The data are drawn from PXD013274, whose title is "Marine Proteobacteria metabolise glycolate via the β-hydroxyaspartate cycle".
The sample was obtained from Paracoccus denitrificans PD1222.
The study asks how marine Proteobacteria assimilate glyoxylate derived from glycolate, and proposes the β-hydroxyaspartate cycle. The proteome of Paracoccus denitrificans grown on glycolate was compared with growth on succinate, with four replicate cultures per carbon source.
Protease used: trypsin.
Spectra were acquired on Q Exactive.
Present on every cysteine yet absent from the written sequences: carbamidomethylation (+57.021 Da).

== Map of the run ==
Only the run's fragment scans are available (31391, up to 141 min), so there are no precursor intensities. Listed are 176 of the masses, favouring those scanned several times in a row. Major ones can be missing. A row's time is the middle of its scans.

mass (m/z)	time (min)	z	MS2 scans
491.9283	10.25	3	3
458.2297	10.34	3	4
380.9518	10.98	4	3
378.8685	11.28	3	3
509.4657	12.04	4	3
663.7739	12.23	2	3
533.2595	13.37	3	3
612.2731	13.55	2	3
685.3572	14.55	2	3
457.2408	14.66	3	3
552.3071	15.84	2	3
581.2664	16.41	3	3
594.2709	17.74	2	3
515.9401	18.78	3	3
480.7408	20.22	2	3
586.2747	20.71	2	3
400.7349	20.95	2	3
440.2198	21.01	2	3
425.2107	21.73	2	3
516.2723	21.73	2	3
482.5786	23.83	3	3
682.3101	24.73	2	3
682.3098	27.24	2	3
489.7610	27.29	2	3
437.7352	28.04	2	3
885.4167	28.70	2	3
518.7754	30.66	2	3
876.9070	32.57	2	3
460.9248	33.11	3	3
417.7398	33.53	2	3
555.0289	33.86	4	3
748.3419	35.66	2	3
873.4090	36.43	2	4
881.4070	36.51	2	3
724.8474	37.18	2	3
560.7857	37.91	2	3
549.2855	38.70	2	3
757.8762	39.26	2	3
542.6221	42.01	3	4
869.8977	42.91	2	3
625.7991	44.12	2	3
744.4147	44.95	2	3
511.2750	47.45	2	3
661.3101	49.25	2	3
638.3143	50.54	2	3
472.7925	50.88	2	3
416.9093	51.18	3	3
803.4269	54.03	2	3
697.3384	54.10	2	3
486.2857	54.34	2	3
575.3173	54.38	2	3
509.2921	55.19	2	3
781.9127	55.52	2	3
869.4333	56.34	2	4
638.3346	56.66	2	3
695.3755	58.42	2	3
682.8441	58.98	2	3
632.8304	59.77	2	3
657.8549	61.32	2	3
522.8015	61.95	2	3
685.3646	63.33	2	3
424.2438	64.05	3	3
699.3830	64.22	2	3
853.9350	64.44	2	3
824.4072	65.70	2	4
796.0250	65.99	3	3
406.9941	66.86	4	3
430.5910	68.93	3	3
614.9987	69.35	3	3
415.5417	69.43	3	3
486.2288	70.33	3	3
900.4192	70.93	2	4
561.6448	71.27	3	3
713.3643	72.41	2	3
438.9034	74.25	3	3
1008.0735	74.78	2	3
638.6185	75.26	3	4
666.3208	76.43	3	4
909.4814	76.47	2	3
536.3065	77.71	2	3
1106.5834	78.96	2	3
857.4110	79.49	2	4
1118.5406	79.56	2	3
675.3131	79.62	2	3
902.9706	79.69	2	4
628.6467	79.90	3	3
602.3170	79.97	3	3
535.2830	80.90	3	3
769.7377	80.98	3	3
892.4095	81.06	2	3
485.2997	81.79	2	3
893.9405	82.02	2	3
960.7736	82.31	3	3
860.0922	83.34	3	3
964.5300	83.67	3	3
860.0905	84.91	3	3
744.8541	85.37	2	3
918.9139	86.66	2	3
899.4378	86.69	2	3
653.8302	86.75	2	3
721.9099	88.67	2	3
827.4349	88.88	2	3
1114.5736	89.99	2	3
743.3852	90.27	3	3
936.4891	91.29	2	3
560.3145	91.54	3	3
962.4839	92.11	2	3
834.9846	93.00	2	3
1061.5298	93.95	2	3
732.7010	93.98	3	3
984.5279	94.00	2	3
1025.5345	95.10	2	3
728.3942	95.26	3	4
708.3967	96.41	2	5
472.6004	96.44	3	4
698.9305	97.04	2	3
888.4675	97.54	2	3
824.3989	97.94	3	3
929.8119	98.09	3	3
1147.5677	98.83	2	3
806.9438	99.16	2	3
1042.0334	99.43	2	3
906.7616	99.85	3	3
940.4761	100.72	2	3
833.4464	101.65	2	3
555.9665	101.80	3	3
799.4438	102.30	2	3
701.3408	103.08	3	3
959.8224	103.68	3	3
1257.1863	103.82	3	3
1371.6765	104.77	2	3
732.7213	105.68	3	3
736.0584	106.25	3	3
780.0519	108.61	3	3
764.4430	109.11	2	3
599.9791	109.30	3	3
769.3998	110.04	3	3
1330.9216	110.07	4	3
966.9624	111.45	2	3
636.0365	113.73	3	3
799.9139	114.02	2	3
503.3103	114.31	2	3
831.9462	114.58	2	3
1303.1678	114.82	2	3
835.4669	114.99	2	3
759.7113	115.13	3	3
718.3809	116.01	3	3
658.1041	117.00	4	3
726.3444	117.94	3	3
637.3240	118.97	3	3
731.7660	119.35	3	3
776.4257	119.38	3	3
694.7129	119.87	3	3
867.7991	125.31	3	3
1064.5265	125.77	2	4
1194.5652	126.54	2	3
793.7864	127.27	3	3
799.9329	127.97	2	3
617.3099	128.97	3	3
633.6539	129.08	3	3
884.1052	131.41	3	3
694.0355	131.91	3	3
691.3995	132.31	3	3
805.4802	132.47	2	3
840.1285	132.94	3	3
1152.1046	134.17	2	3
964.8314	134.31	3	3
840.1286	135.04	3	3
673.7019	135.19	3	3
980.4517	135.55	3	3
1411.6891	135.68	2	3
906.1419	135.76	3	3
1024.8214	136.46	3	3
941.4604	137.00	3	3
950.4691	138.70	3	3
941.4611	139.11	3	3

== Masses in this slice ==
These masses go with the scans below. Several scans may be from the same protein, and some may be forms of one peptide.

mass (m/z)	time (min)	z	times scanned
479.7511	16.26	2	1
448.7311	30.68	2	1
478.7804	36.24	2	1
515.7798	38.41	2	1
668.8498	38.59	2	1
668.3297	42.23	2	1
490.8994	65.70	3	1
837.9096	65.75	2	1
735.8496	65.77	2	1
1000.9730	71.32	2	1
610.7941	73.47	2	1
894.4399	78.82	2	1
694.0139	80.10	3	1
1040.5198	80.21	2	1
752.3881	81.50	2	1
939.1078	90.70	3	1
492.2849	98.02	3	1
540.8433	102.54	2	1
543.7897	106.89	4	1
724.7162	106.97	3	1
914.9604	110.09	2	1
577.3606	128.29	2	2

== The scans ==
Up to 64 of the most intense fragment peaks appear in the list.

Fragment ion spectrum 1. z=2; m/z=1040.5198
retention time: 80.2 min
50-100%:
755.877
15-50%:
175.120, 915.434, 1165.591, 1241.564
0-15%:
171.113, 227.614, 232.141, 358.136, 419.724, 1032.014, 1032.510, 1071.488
Peptide: LVNAGDIRPNDEFYMLGR
Assignment confidence: 90%
Runners-up: none
Explained peaks:
m/z 171.113: internal LG
m/z 175.120: y1
m/z 232.141: y2
m/z 358.136: internal NAGD
m/z 755.877: y12++
m/z 915.434: y7
m/z 1032.014: parent-NH3++
m/z 1032.510: parent-NH3++ M+1
m/z 1165.591: b11
m/z 1241.564: y10

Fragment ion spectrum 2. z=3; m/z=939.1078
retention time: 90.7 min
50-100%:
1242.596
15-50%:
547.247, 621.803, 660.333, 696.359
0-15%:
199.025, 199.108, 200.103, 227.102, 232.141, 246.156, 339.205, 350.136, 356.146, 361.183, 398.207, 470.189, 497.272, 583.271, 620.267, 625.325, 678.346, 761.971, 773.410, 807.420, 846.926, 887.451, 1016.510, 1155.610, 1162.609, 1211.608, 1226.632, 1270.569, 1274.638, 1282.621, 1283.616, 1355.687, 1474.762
Peptide: AQPTAQVQFDDCVIPEENLIGEEGR
Assignment confidence: 99%
Runners-up: none
Explained peaks:
m/z 199.108: internal PT
m/z 200.103: b2
m/z 227.102: internal PE
m/z 232.141: y2
m/z 356.146: internal PEE
m/z 361.183: y3
m/z 398.207: b4
m/z 470.189: internal PEEN
m/z 497.272: internal PTAQV
m/z 547.247: y5
m/z 583.271: internal PEENL
m/z 621.803: y11++
m/z 660.333: y6
m/z 678.346: y12++
m/z 696.359: internal PEENLI
m/z 773.410: y7
m/z 887.451: y8
m/z 1016.510: y9
m/z 1242.596: y11
m/z 1355.687: y12

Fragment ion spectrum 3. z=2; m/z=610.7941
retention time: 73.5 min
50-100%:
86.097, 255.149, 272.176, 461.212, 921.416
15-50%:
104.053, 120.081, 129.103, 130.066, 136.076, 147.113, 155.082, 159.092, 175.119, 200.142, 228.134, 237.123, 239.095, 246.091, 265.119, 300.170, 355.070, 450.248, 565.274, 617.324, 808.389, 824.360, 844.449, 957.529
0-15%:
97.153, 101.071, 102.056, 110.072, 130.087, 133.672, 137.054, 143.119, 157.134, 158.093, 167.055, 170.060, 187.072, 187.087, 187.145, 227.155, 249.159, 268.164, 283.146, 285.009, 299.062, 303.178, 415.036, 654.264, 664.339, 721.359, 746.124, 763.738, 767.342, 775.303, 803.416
Peptide: WLPGLCSMEK
Assignment confidence: 99%
Runners-up: none
Explained peaks:
m/z 86.097: Imm-L/I
m/z 102.056: Imm-E
m/z 104.053: Imm-M
m/z 129.103: y1-H2O
m/z 130.087: y1-NH3
m/z 147.113: y1
m/z 155.082: internal PG
m/z 159.092: Imm-W
m/z 268.164: internal LPG
m/z 272.176: a2
m/z 300.170: b2
m/z 461.212: y8++
m/z 654.264: y5
m/z 767.342: y6
m/z 824.360: y7
m/z 921.416: y8
Apparently also in the isolation window: MNIDASSSTDSGVDFGAR (3+, m/z 610.60): y1 175.119, b2 246.091, y3 303.178, y4 450.248, y5 565.274, y6 664.339, y7 721.359, y8 808.389

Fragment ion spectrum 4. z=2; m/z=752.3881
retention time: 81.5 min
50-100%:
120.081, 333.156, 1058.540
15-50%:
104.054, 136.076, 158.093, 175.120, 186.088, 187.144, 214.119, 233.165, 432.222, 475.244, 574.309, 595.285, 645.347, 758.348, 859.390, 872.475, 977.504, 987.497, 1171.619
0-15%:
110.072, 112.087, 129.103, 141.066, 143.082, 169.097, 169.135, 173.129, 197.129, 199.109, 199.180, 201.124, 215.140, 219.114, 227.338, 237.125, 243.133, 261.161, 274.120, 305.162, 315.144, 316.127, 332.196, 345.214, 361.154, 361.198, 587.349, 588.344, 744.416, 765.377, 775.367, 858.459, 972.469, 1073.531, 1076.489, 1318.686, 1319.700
Peptide: NAFIADQVAVNWR
Assignment confidence: 99%
Runners-up: none
Explained peaks:
m/z 112.087: Imm-R-NH3
m/z 120.081: Imm-F
m/z 158.093: a2
m/z 175.120: y1
m/z 186.088: b2
m/z 214.119: internal VN
m/z 219.114: internal AF
m/z 233.165: internal FI-CO
m/z 261.161: internal FI
m/z 305.162: a3
m/z 315.144: b3-H2O
m/z 316.127: b3-NH3
m/z 332.196: internal AFI
m/z 333.156: b3
m/z 361.198: y2
m/z 475.244: y3
m/z 574.309: y4
m/z 645.347: y5
m/z 744.416: y6
m/z 872.475: y7
m/z 987.497: y8
m/z 1058.540: y9
m/z 1171.619: y10
m/z 1318.686: y11
m/z 1319.700: y11 M+1

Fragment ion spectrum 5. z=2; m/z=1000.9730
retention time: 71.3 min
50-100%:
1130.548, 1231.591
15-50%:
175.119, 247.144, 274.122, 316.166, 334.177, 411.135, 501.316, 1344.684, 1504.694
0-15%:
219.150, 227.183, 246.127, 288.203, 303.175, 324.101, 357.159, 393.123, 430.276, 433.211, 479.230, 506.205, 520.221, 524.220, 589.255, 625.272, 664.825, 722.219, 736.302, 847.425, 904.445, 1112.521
Peptide: VFSYCLTEPGSGSDAAALR
Assignment confidence: 99%
Runners-up: none
Explained peaks:
m/z 175.119: y1
m/z 219.150: a2
m/z 246.127: internal CL-CO
m/z 247.144: b2
m/z 274.122: internal CL
m/z 288.203: y2
m/z 316.166: b3-H2O
m/z 324.101: internal YC
m/z 334.177: b3
m/z 393.123: internal SYC-H2O
m/z 411.135: internal SYC
m/z 430.276: y4
m/z 479.230: b4-H2O
m/z 501.316: y5
m/z 524.220: internal SYCL
m/z 847.425: y9
m/z 904.445: y10
m/z 1112.521: y12-H2O
m/z 1130.548: y12
m/z 1231.591: y13
m/z 1344.684: y14
m/z 1504.694: y15

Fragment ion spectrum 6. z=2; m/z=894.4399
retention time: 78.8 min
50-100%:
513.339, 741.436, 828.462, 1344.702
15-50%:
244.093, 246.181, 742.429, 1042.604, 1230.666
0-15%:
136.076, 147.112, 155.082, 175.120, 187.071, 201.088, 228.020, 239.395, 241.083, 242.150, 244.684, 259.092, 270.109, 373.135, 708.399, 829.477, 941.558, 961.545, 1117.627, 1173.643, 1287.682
Peptide: GGEEAGGGMTLSPMPGLVK
Assignment confidence: 99%
Runners-up: none
Explained peaks:
m/z 147.112: y1
m/z 155.082: internal PG
m/z 187.071: internal GE
m/z 201.088: internal EA
m/z 241.083: internal EE-H2O
m/z 244.093: b3
m/z 246.181: y2
m/z 259.092: internal EE
m/z 373.135: b4
m/z 513.339: y5
m/z 741.436: y7
m/z 828.462: y8
m/z 941.558: y9
m/z 1042.604: y10
m/z 1173.643: y11
m/z 1230.666: y12
m/z 1287.682: y13
m/z 1344.702: y14

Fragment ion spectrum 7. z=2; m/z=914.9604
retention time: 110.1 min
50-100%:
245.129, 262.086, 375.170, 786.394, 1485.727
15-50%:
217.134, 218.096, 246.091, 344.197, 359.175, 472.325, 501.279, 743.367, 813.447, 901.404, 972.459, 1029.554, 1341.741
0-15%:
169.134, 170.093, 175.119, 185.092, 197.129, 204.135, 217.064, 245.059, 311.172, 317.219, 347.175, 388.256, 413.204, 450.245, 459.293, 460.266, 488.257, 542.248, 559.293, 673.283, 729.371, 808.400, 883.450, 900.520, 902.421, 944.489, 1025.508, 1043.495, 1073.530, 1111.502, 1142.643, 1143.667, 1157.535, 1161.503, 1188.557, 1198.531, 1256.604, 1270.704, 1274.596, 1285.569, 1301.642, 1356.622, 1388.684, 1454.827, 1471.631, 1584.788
Peptide: FPVPSLDEMPEDIALR
Assignment confidence: 99%
Runners-up: none
Explained peaks:
m/z 175.119: y1
m/z 217.134: a2
m/z 245.129: b2
m/z 344.197: b3
m/z 413.204: internal PSLD
m/z 472.325: y4
m/z 542.248: internal PSLDE
m/z 673.283: internal PSLDEM
m/z 743.367: y13++
m/z 813.447: y7
m/z 944.489: y8
m/z 1073.530: y9
m/z 1188.557: y10
m/z 1301.642: y11
m/z 1388.684: y12
m/z 1485.727: y13
m/z 1584.788: y14
Apparently also in the isolation window: M[Oxidation]NLIAQLEAEQIAALGK (2+, m/z 915.00): y2 204.135, b2 262.086, y3 317.219, b3 375.170, y4 388.256, y5 459.293, b4 488.257, b5 559.293, y9 900.520, y10 1029.554, y11 1142.643, y12 1270.704, y13 1341.741, y14 1454.827

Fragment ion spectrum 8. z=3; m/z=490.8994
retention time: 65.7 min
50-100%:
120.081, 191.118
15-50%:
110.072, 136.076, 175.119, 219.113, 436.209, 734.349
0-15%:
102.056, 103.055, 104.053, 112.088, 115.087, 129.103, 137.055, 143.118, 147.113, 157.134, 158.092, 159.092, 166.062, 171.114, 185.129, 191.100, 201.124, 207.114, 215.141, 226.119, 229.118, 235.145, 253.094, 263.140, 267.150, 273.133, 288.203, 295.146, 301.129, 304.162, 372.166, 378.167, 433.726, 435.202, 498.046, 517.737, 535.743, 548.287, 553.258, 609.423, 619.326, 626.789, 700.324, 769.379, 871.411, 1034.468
Peptide: AFFAYHDALMER
Assignment confidence: 99%
Runners-up: none
Explained peaks:
m/z 102.056: Imm-E
m/z 104.053: Imm-M
m/z 110.072: Imm-H
m/z 112.088: Imm-R-NH3
m/z 120.081: Imm-F
m/z 136.076: Imm-Y
m/z 157.134: internal AL-CO
m/z 158.092: y1-NH3
m/z 175.119: y1
m/z 185.129: internal AL
m/z 191.118: a2
m/z 219.113: b2
m/z 253.094: internal HD
m/z 267.150: internal FF-CO
m/z 273.133: internal YH-CO
m/z 295.146: internal FF
m/z 301.129: internal YH
m/z 304.162: y2
m/z 372.166: internal AYH
m/z 435.202: y3
m/z 436.209: y7++
m/z 517.737: y8++
m/z 548.287: y4
m/z 553.258: y9++
m/z 619.326: y5
m/z 626.789: y10++
m/z 700.324: y11++
m/z 734.349: y6
m/z 871.411: y7
m/z 1034.468: y8

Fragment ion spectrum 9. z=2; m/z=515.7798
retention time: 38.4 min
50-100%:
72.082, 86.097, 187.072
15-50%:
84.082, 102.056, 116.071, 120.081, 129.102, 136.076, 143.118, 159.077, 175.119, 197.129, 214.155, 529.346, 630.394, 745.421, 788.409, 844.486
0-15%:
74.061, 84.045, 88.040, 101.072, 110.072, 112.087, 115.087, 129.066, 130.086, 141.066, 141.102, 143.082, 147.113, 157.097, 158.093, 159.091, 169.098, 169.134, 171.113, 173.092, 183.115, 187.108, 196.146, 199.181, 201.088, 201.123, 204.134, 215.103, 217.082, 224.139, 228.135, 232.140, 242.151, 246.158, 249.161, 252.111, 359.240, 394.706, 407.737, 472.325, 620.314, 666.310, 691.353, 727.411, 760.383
Peptide: GEVDTGLIAR
Assignment confidence: 99%
Runners-up: none
Explained peaks:
m/z 72.082: Imm-V
m/z 74.061: Imm-T
m/z 84.045: Imm-E-H2O
m/z 86.097: Imm-L/I
m/z 88.040: Imm-D
m/z 102.056: Imm-E
m/z 112.087: Imm-R-NH3
m/z 143.118: internal GL-CO
m/z 158.093: y1-NH3
m/z 159.077: a2
m/z 171.113: internal GL
m/z 175.119: y1
m/z 187.072: b2
m/z 187.108: internal VD-CO
m/z 215.103: internal VD
m/z 217.082: internal DT
m/z 246.158: y2
m/z 359.240: y3
m/z 472.325: y4
m/z 529.346: y5
m/z 630.394: y6
m/z 727.411: y7-H2O
m/z 745.421: y7
m/z 844.486: y8

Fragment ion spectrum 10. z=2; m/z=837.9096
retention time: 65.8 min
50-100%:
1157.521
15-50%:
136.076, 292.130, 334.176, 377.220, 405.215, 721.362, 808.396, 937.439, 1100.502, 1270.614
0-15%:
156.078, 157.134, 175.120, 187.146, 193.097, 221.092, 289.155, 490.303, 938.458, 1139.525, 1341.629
Peptide: IGYAIGYESPSQFSR
Assignment confidence: 99%
Runners-up: none
Explained peaks:
m/z 136.076: Imm-Y
m/z 175.120: y1
m/z 193.097: internal GY-CO
m/z 221.092: internal GY
m/z 292.130: internal GYA
m/z 334.176: b3
m/z 377.220: a4
m/z 405.215: b4
m/z 721.362: y6
m/z 808.396: y7
m/z 937.439: y8
m/z 1100.502: y9
m/z 1139.525: y10-H2O
m/z 1157.521: y10
m/z 1270.614: y11
m/z 1341.629: y12

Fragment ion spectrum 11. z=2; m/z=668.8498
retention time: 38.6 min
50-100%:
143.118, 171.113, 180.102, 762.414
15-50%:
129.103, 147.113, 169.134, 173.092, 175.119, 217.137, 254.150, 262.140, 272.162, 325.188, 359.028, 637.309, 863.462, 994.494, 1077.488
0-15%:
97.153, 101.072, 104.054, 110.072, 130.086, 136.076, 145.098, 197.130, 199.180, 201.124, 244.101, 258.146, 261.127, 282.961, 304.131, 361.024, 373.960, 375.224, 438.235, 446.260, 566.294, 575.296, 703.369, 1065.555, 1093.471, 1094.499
Peptide: AVTAMTPVQYQK
Assignment confidence: 99%
Runners-up: none
Explained peaks:
m/z 101.072: Imm-Q
m/z 104.054: Imm-M
m/z 129.103: y1-H2O
m/z 130.086: y1-NH3
m/z 136.076: Imm-Y
m/z 143.118: a2
m/z 145.098: internal TA-CO
m/z 147.113: y1
m/z 169.134: internal PV-CO
m/z 171.113: b2
m/z 173.092: internal TA
m/z 197.130: internal PV
m/z 201.124: internal VT
m/z 254.150: b3-H2O
m/z 258.146: y2-NH3
m/z 272.162: b3
m/z 304.131: internal TAM
m/z 325.188: b4-H2O
m/z 438.235: y3
m/z 566.294: y4
m/z 762.414: y6
m/z 863.462: y7
m/z 994.494: y8
m/z 1065.555: y9

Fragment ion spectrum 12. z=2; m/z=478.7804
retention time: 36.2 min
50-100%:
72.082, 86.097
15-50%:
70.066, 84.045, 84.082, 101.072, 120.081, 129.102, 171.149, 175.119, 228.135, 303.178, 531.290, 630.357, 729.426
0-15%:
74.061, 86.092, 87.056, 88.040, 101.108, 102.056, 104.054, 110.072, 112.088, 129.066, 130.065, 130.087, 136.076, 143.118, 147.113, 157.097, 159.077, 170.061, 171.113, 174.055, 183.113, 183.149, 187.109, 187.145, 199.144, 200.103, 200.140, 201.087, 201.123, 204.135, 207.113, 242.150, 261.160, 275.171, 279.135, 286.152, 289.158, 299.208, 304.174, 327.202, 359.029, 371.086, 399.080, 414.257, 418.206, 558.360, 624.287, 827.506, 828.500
Peptide: GAVVVLDQR
Assignment confidence: 99%
Runners-up: none
Explained peaks:
m/z 72.082: Imm-V
m/z 84.045: Imm-Q-NH3
m/z 86.097: Imm-L/I
m/z 88.040: Imm-D
m/z 101.072: a2
m/z 112.088: Imm-R-NH3
m/z 129.066: b2
m/z 143.118: internal AV-CO
m/z 171.113: internal AV
m/z 171.149: internal VV-CO
m/z 175.119: y1
m/z 199.144: internal VV
m/z 200.140: a3
m/z 228.135: b3
m/z 286.152: y2-NH3
m/z 299.208: a4
m/z 303.178: y2
m/z 327.202: b4
m/z 418.206: y3
m/z 531.290: y4
m/z 630.357: y5
m/z 729.426: y6
m/z 828.500: y7

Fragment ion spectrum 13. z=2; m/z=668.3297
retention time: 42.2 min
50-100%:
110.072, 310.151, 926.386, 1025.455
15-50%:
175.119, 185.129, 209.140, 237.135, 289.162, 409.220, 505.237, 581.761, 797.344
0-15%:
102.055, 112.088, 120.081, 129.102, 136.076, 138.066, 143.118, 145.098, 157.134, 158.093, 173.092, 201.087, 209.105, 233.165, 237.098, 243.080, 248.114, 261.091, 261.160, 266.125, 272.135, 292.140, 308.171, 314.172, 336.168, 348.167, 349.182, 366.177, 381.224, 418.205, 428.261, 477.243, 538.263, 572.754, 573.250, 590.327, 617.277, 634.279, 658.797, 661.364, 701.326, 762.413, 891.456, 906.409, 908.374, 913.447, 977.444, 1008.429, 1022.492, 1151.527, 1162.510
Peptide: LAEMETALQSSR
Assignment confidence: 90%
Runners-up: none
Explained peaks:
m/z 102.055: Imm-E
m/z 112.088: Imm-R-NH3
m/z 157.134: a2
m/z 158.093: y1-NH3
m/z 175.119: y1
m/z 185.129: b2
m/z 314.172: b3
m/z 349.182: y3
m/z 477.243: y4
m/z 590.327: y5
m/z 661.364: y6
m/z 762.413: y7
m/z 891.456: y8
m/z 1022.492: y9

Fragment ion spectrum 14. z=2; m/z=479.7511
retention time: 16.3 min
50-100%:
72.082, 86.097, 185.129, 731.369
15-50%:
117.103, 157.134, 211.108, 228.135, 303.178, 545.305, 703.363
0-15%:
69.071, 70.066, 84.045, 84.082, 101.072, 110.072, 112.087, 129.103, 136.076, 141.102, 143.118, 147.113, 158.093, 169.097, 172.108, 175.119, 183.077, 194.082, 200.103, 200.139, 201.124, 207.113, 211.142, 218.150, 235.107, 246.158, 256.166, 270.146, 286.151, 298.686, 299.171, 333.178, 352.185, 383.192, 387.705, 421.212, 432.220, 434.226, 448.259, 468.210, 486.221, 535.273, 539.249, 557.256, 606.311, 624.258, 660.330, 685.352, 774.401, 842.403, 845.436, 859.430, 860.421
Peptide: VQADLEQR
Assignment confidence: 99%
Runners-up: none
Explained peaks:
m/z 72.082: Imm-V
m/z 84.045: Imm-E-H2O
m/z 86.097: Imm-L/I
m/z 101.072: Imm-Q
m/z 112.087: Imm-R-NH3
m/z 158.093: y1-NH3
m/z 172.108: internal QA-CO
m/z 175.119: y1
m/z 200.103: internal QA
m/z 200.139: a2
m/z 211.108: b2-NH3
m/z 228.135: b2
m/z 286.151: y2-NH3
m/z 299.171: b3
m/z 303.178: y2
m/z 421.212: y7-H2O++
m/z 432.220: y3
m/z 486.221: internal DLEQ
m/z 545.305: y4
m/z 660.330: y5
m/z 731.369: y6
m/z 842.403: y7-NH3
m/z 859.430: y7

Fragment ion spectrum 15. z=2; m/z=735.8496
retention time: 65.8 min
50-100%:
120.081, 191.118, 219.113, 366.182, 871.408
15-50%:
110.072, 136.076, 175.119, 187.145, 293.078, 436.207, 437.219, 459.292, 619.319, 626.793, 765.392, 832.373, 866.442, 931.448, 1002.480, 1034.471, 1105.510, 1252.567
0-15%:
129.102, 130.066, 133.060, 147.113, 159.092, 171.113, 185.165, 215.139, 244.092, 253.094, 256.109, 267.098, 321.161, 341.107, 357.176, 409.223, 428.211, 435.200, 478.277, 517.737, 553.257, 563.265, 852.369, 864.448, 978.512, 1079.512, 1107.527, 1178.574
Same neutral mass as scan 8, in a different charge state and at about the same time. Shared peaks include scan 8's y3, y5, y7, y7++, y8, y8++, y9++ and y10++.
Peptide: AFFAYHDALMER
Assignment confidence: 90%
Runners-up: none
Explained peaks:
m/z 110.072: Imm-H
m/z 120.081: Imm-F
m/z 136.076: Imm-Y
m/z 175.119: y1
m/z 191.118: a2
m/z 219.113: b2
m/z 253.094: internal HD
m/z 366.182: b3
m/z 409.223: a4
m/z 435.200: y3
m/z 436.207: y7++
m/z 437.219: b4
m/z 517.737: y8++
m/z 553.257: y9++
m/z 619.319: y5
m/z 626.793: y10++
m/z 852.369: b7
m/z 871.408: y7
m/z 1034.471: y8
m/z 1105.510: y9
m/z 1252.567: y10

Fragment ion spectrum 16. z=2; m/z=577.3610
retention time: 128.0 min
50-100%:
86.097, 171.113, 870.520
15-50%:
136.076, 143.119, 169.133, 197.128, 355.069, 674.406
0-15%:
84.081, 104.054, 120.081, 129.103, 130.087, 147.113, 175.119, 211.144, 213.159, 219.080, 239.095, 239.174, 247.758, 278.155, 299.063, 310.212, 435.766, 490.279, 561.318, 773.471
Peptide: AVLPVLAALMR
Assignment confidence: 99%
Runners-up: none
Explained peaks:
m/z 86.097: Imm-L/I
m/z 104.054: Imm-M
m/z 143.119: a2
m/z 169.133: internal PV-CO
m/z 171.113: b2
m/z 175.119: y1
m/z 197.128: internal PV
m/z 211.144: internal LP
m/z 213.159: internal VL
m/z 310.212: internal VLP
m/z 435.766: y8++
m/z 490.279: y4
m/z 561.318: y5
m/z 674.406: y6
m/z 773.471: y7
m/z 870.520: y8

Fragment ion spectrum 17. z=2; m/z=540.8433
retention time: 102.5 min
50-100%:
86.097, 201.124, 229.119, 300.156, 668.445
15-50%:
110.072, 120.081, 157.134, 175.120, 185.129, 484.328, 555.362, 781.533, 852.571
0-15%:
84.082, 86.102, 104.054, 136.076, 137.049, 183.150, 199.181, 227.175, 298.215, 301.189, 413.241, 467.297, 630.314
Peptide: DIAILAPLVR
Assignment confidence: 99%
Runners-up: none
Explained peaks:
m/z 86.097: Imm-L/I
m/z 157.134: internal IA-CO
m/z 175.120: y1
m/z 185.129: internal IA
m/z 199.181: internal IL-CO
m/z 201.124: a2
m/z 227.175: internal IL
m/z 229.119: b2
m/z 298.215: internal IAI
m/z 300.156: b3
m/z 413.241: b4
m/z 467.297: y4-NH3
m/z 484.328: y4
m/z 555.362: y5
m/z 668.445: y6
m/z 781.533: y7
m/z 852.571: y8

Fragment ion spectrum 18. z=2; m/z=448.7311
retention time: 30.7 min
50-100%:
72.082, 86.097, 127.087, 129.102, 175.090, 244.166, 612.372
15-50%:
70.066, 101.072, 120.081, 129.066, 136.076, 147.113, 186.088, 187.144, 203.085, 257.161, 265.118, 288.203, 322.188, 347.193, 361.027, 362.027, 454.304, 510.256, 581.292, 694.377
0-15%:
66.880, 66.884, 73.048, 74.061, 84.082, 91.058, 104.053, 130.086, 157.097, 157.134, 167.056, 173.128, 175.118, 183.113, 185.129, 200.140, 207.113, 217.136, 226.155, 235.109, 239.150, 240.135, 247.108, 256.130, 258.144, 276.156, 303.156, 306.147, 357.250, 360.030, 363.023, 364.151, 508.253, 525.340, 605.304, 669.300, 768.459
Peptide: AMLAYAEK
Assignment confidence: 99%
Runners-up: none
Explained peaks:
m/z 84.082: Imm-K-NH3
m/z 86.097: Imm-L/I
m/z 104.053: Imm-M
m/z 129.102: y1-H2O
m/z 130.086: y1-NH3
m/z 136.076: Imm-Y
m/z 147.113: y1
m/z 175.090: a2
m/z 203.085: b2
m/z 258.144: y2-H2O
m/z 276.156: y2
m/z 306.147: internal AYA
m/z 347.193: y3
m/z 364.151: internal YAE
m/z 510.256: y4
m/z 581.292: y5
m/z 694.377: y6

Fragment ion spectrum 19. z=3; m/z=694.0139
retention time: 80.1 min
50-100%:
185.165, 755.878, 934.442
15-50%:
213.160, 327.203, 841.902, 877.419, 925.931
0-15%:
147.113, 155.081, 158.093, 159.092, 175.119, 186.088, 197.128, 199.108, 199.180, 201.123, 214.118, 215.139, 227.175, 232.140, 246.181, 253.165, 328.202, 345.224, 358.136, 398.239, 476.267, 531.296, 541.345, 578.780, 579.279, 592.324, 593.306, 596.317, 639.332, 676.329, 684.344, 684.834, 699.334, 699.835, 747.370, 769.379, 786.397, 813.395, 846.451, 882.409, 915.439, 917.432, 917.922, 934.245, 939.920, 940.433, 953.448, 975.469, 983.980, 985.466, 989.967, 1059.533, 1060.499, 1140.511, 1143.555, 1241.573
Same neutral mass as scan 1, in a different charge state and at about the same time. The peaks in common include scan 1's y1, y2, y7, y10 and y12++.
Peptide: LVNAGDIRPNDEFYMLGR
Assignment confidence: 99%
Runners-up: none
Explained peaks:
m/z 158.093: y1-NH3
m/z 175.119: y1
m/z 185.165: a2
m/z 186.088: internal NA
m/z 213.160: b2
m/z 214.118: internal VN
m/z 232.140: y2
m/z 327.203: b3
m/z 328.202: y3-NH3
m/z 345.224: y3
m/z 358.136: internal NAGD
m/z 398.239: b4
m/z 476.267: y4
m/z 639.332: y5
m/z 699.334: y11++
m/z 699.835: y11++ M+1
m/z 747.370: y12-NH3++
m/z 755.878: y12++
m/z 769.379: y6-NH3
m/z 786.397: y6
m/z 813.395: y13++
m/z 841.902: y14++
m/z 877.419: y15++
m/z 915.439: y7
m/z 925.931: y16-NH3++
m/z 934.442: y16++
m/z 975.469: y17-NH3++
m/z 983.980: y17++
m/z 1241.573: y10

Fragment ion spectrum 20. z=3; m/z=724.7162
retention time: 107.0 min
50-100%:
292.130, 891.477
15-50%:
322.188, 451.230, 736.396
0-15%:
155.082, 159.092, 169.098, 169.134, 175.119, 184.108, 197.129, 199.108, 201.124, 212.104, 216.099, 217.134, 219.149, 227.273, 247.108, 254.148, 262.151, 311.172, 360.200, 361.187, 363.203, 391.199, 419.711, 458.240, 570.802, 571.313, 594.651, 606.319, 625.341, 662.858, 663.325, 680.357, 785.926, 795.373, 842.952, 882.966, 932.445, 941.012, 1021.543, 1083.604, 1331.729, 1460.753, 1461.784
Peptide: SGFVPNVFLALAHRPDEFR
Assignment confidence: 99%
Runners-up: none
Explained peaks:
m/z 169.134: internal VP-CO
m/z 175.119: y1
m/z 184.108: internal PN-CO
m/z 197.129: internal VP
m/z 212.104: internal PN
m/z 292.130: b3
m/z 311.172: internal VPN
m/z 322.188: y2
m/z 361.187: internal NVF
m/z 363.203: a4
m/z 391.199: b4
m/z 451.230: y3
m/z 458.240: internal FVPN
m/z 570.802: y9++
m/z 606.319: y10++
m/z 662.858: y11++
m/z 736.396: y12++
m/z 785.926: y13++
m/z 842.952: y14++
m/z 882.966: y15-NH3++
m/z 891.477: y15++
m/z 941.012: y16++

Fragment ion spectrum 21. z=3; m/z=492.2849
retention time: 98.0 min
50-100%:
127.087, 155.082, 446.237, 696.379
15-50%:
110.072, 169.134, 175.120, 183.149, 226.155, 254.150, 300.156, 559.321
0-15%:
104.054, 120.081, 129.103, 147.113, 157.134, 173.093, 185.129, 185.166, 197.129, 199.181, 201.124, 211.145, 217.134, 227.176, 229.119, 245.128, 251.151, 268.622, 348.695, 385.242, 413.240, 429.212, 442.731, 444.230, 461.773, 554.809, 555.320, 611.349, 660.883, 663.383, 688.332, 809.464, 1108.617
Peptide: GPVLADLLHLPSSR
Assignment confidence: 99%
Runners-up: none
Explained peaks:
m/z 110.072: Imm-H
m/z 127.087: a2
m/z 155.082: b2
m/z 157.134: internal LA-CO
m/z 169.134: internal PV-CO
m/z 175.120: y1
m/z 183.149: internal LP-CO
m/z 185.129: internal LA
m/z 197.129: internal PV
m/z 199.181: internal LL-CO
m/z 201.124: internal DL-CO
m/z 211.145: internal LP
m/z 226.155: a3
m/z 227.176: internal LL
m/z 229.119: internal DL
m/z 245.128: y2-NH3
m/z 251.151: internal LH
m/z 254.150: b3
m/z 300.156: internal LAD
m/z 348.695: y6++
m/z 413.240: internal LADL
m/z 429.212: y4-NH3
m/z 446.237: y4
m/z 461.773: y8++
m/z 554.809: y10++
m/z 559.321: y5
m/z 611.349: y11++
m/z 660.883: y12++
m/z 696.379: y6
m/z 809.464: y7
m/z 1108.617: y10

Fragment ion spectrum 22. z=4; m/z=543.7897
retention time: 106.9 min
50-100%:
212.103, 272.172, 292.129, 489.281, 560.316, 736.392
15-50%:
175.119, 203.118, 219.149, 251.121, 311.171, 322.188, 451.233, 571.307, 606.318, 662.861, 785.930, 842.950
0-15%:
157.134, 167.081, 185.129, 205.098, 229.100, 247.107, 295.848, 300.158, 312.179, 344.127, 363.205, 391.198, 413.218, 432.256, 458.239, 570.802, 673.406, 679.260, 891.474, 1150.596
The same neutral mass as scan 20, at another charge and at about the same time. The peaks in common include scan 20's y3, y9++, y10++, y11++, y12++, y13++, y14++ and y15++.
Peptide: SGFVPNVFLALAHRPDEFR
Assignment confidence: 99%
Runners-up: none
Explained peaks:
m/z 175.119: y1
m/z 292.129: b3
m/z 311.171: internal VPN
m/z 322.188: y2
m/z 363.205: a4
m/z 391.198: b4
m/z 451.233: y3
m/z 458.239: internal FVPN
m/z 570.802: y9++
m/z 606.318: y10++
m/z 662.861: y11++
m/z 736.392: y12++
m/z 785.930: y13++
m/z 842.950: y14++
m/z 891.474: y15++

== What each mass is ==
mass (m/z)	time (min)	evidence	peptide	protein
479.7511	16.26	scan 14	VQADLEQR	Outer membrane chaperone Skp (OmpH) (A1B972)
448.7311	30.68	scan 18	AMLAYAEK	Uncharacterized peroxidase-related enzyme (A1B8U9)
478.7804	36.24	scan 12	GAVVVLDQR	Outer membrane chaperone Skp (OmpH) (A1B972)
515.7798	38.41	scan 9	GEVDTGLIAR	3-methylcrotonoyl-CoA carboxylase, alpha subunit (A1B862)
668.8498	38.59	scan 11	AVTAMTPVQYQK	Transcriptional regulator, AraC family (A1B7B0)
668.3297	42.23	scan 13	LAEMETALQSSR	Acyl-CoA dehydrogenase domain protein (A1BAK0)
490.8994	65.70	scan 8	AFFAYHDALMER	Uncharacterized peroxidase-related enzyme (A1B8U9)
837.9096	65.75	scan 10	IGYAIGYESPSQFSR	Transcriptional regulator, AraC family (A1B7B0)
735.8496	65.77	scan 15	AFFAYHDALMER	Uncharacterized peroxidase-related enzyme (A1B8U9)
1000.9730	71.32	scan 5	VFSYCLTEPGSGSDAAALR	Acyl-CoA dehydrogenase domain protein (A1BAK0)
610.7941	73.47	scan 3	WLPGLCSMEK	Acyl-CoA dehydrogenase domain protein (A1BAK0)
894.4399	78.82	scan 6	GGEEAGGGMTLSPMPGLVK	3-methylcrotonoyl-CoA carboxylase, alpha subunit (A1B862)
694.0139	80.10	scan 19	LVNAGDIRPNDEFYMLGR	Uncharacterized peroxidase-related enzyme (A1B8U9)
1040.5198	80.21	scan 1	LVNAGDIRPNDEFYMLGR	Uncharacterized peroxidase-related enzyme (A1B8U9)
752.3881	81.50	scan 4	NAFIADQVAVNWR	Uncharacterized peroxidase-related enzyme (A1B8U9)
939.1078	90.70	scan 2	AQPTAQVQFDDCVIPEENLIGEEGR	Acyl-CoA dehydrogenase domain protein (A1BAK0)
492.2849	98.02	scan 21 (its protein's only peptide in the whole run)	GPVLADLLHLPSSR	Amino acid/amide ABC transporter ATP-binding protein 1, HAAT family (A1BBG1) (rests on one peptide)
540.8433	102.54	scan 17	DIAILAPLVR	Transcriptional regulator, AraC family (A1B7B0)
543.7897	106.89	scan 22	SGFVPNVFLALAHRPDEFR	Uncharacterized peroxidase-related enzyme (A1B8U9)
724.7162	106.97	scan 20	SGFVPNVFLALAHRPDEFR	Uncharacterized peroxidase-related enzyme (A1B8U9)
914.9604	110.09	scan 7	FPVPSLDEMPEDIALR	Uncharacterized peroxidase-related enzyme (A1B8U9)
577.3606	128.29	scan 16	AVLPVLAALMR	Outer membrane chaperone Skp (OmpH) (A1B972)

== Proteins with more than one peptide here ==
- Scans 1, 4, 7, 8, 15, 18, 19, 20 and 22: 6 peptides of Uncharacterized peroxidase-related enzyme (Pden_3877, A1B8U9). These scans cover residues 19-34, 42-72, 111-123, 133-140 and 182-199 of its 200 residues.
- Scans 2, 3, 5 and 13: 4 peptides of Acyl-CoA dehydrogenase domain protein (Pden_4480, A1BAK0). These scans cover residues 109-137, 204-228 and 283-294 of its 381 residues.
- Scans 6 and 9: 2 peptides of 3-methylcrotonoyl-CoA carboxylase, alpha subunit (Pden_3639, A1B862). These scans cover residues 436-445 and 562-580 of its 642 residues.
- Scans 10, 11 and 17: 3 peptides of Transcriptional regulator, AraC family (Pden_3330, A1B7B0). These scans cover residues 169-178, 244-255 and 276-290 of its 317 residues.
- Scans 12, 14 and 16: 3 peptides of Outer membrane chaperone Skp (OmpH) (Pden_4000, A1B972). These scans cover residues 80-87, 160-170 and 173-181 of its 259 residues.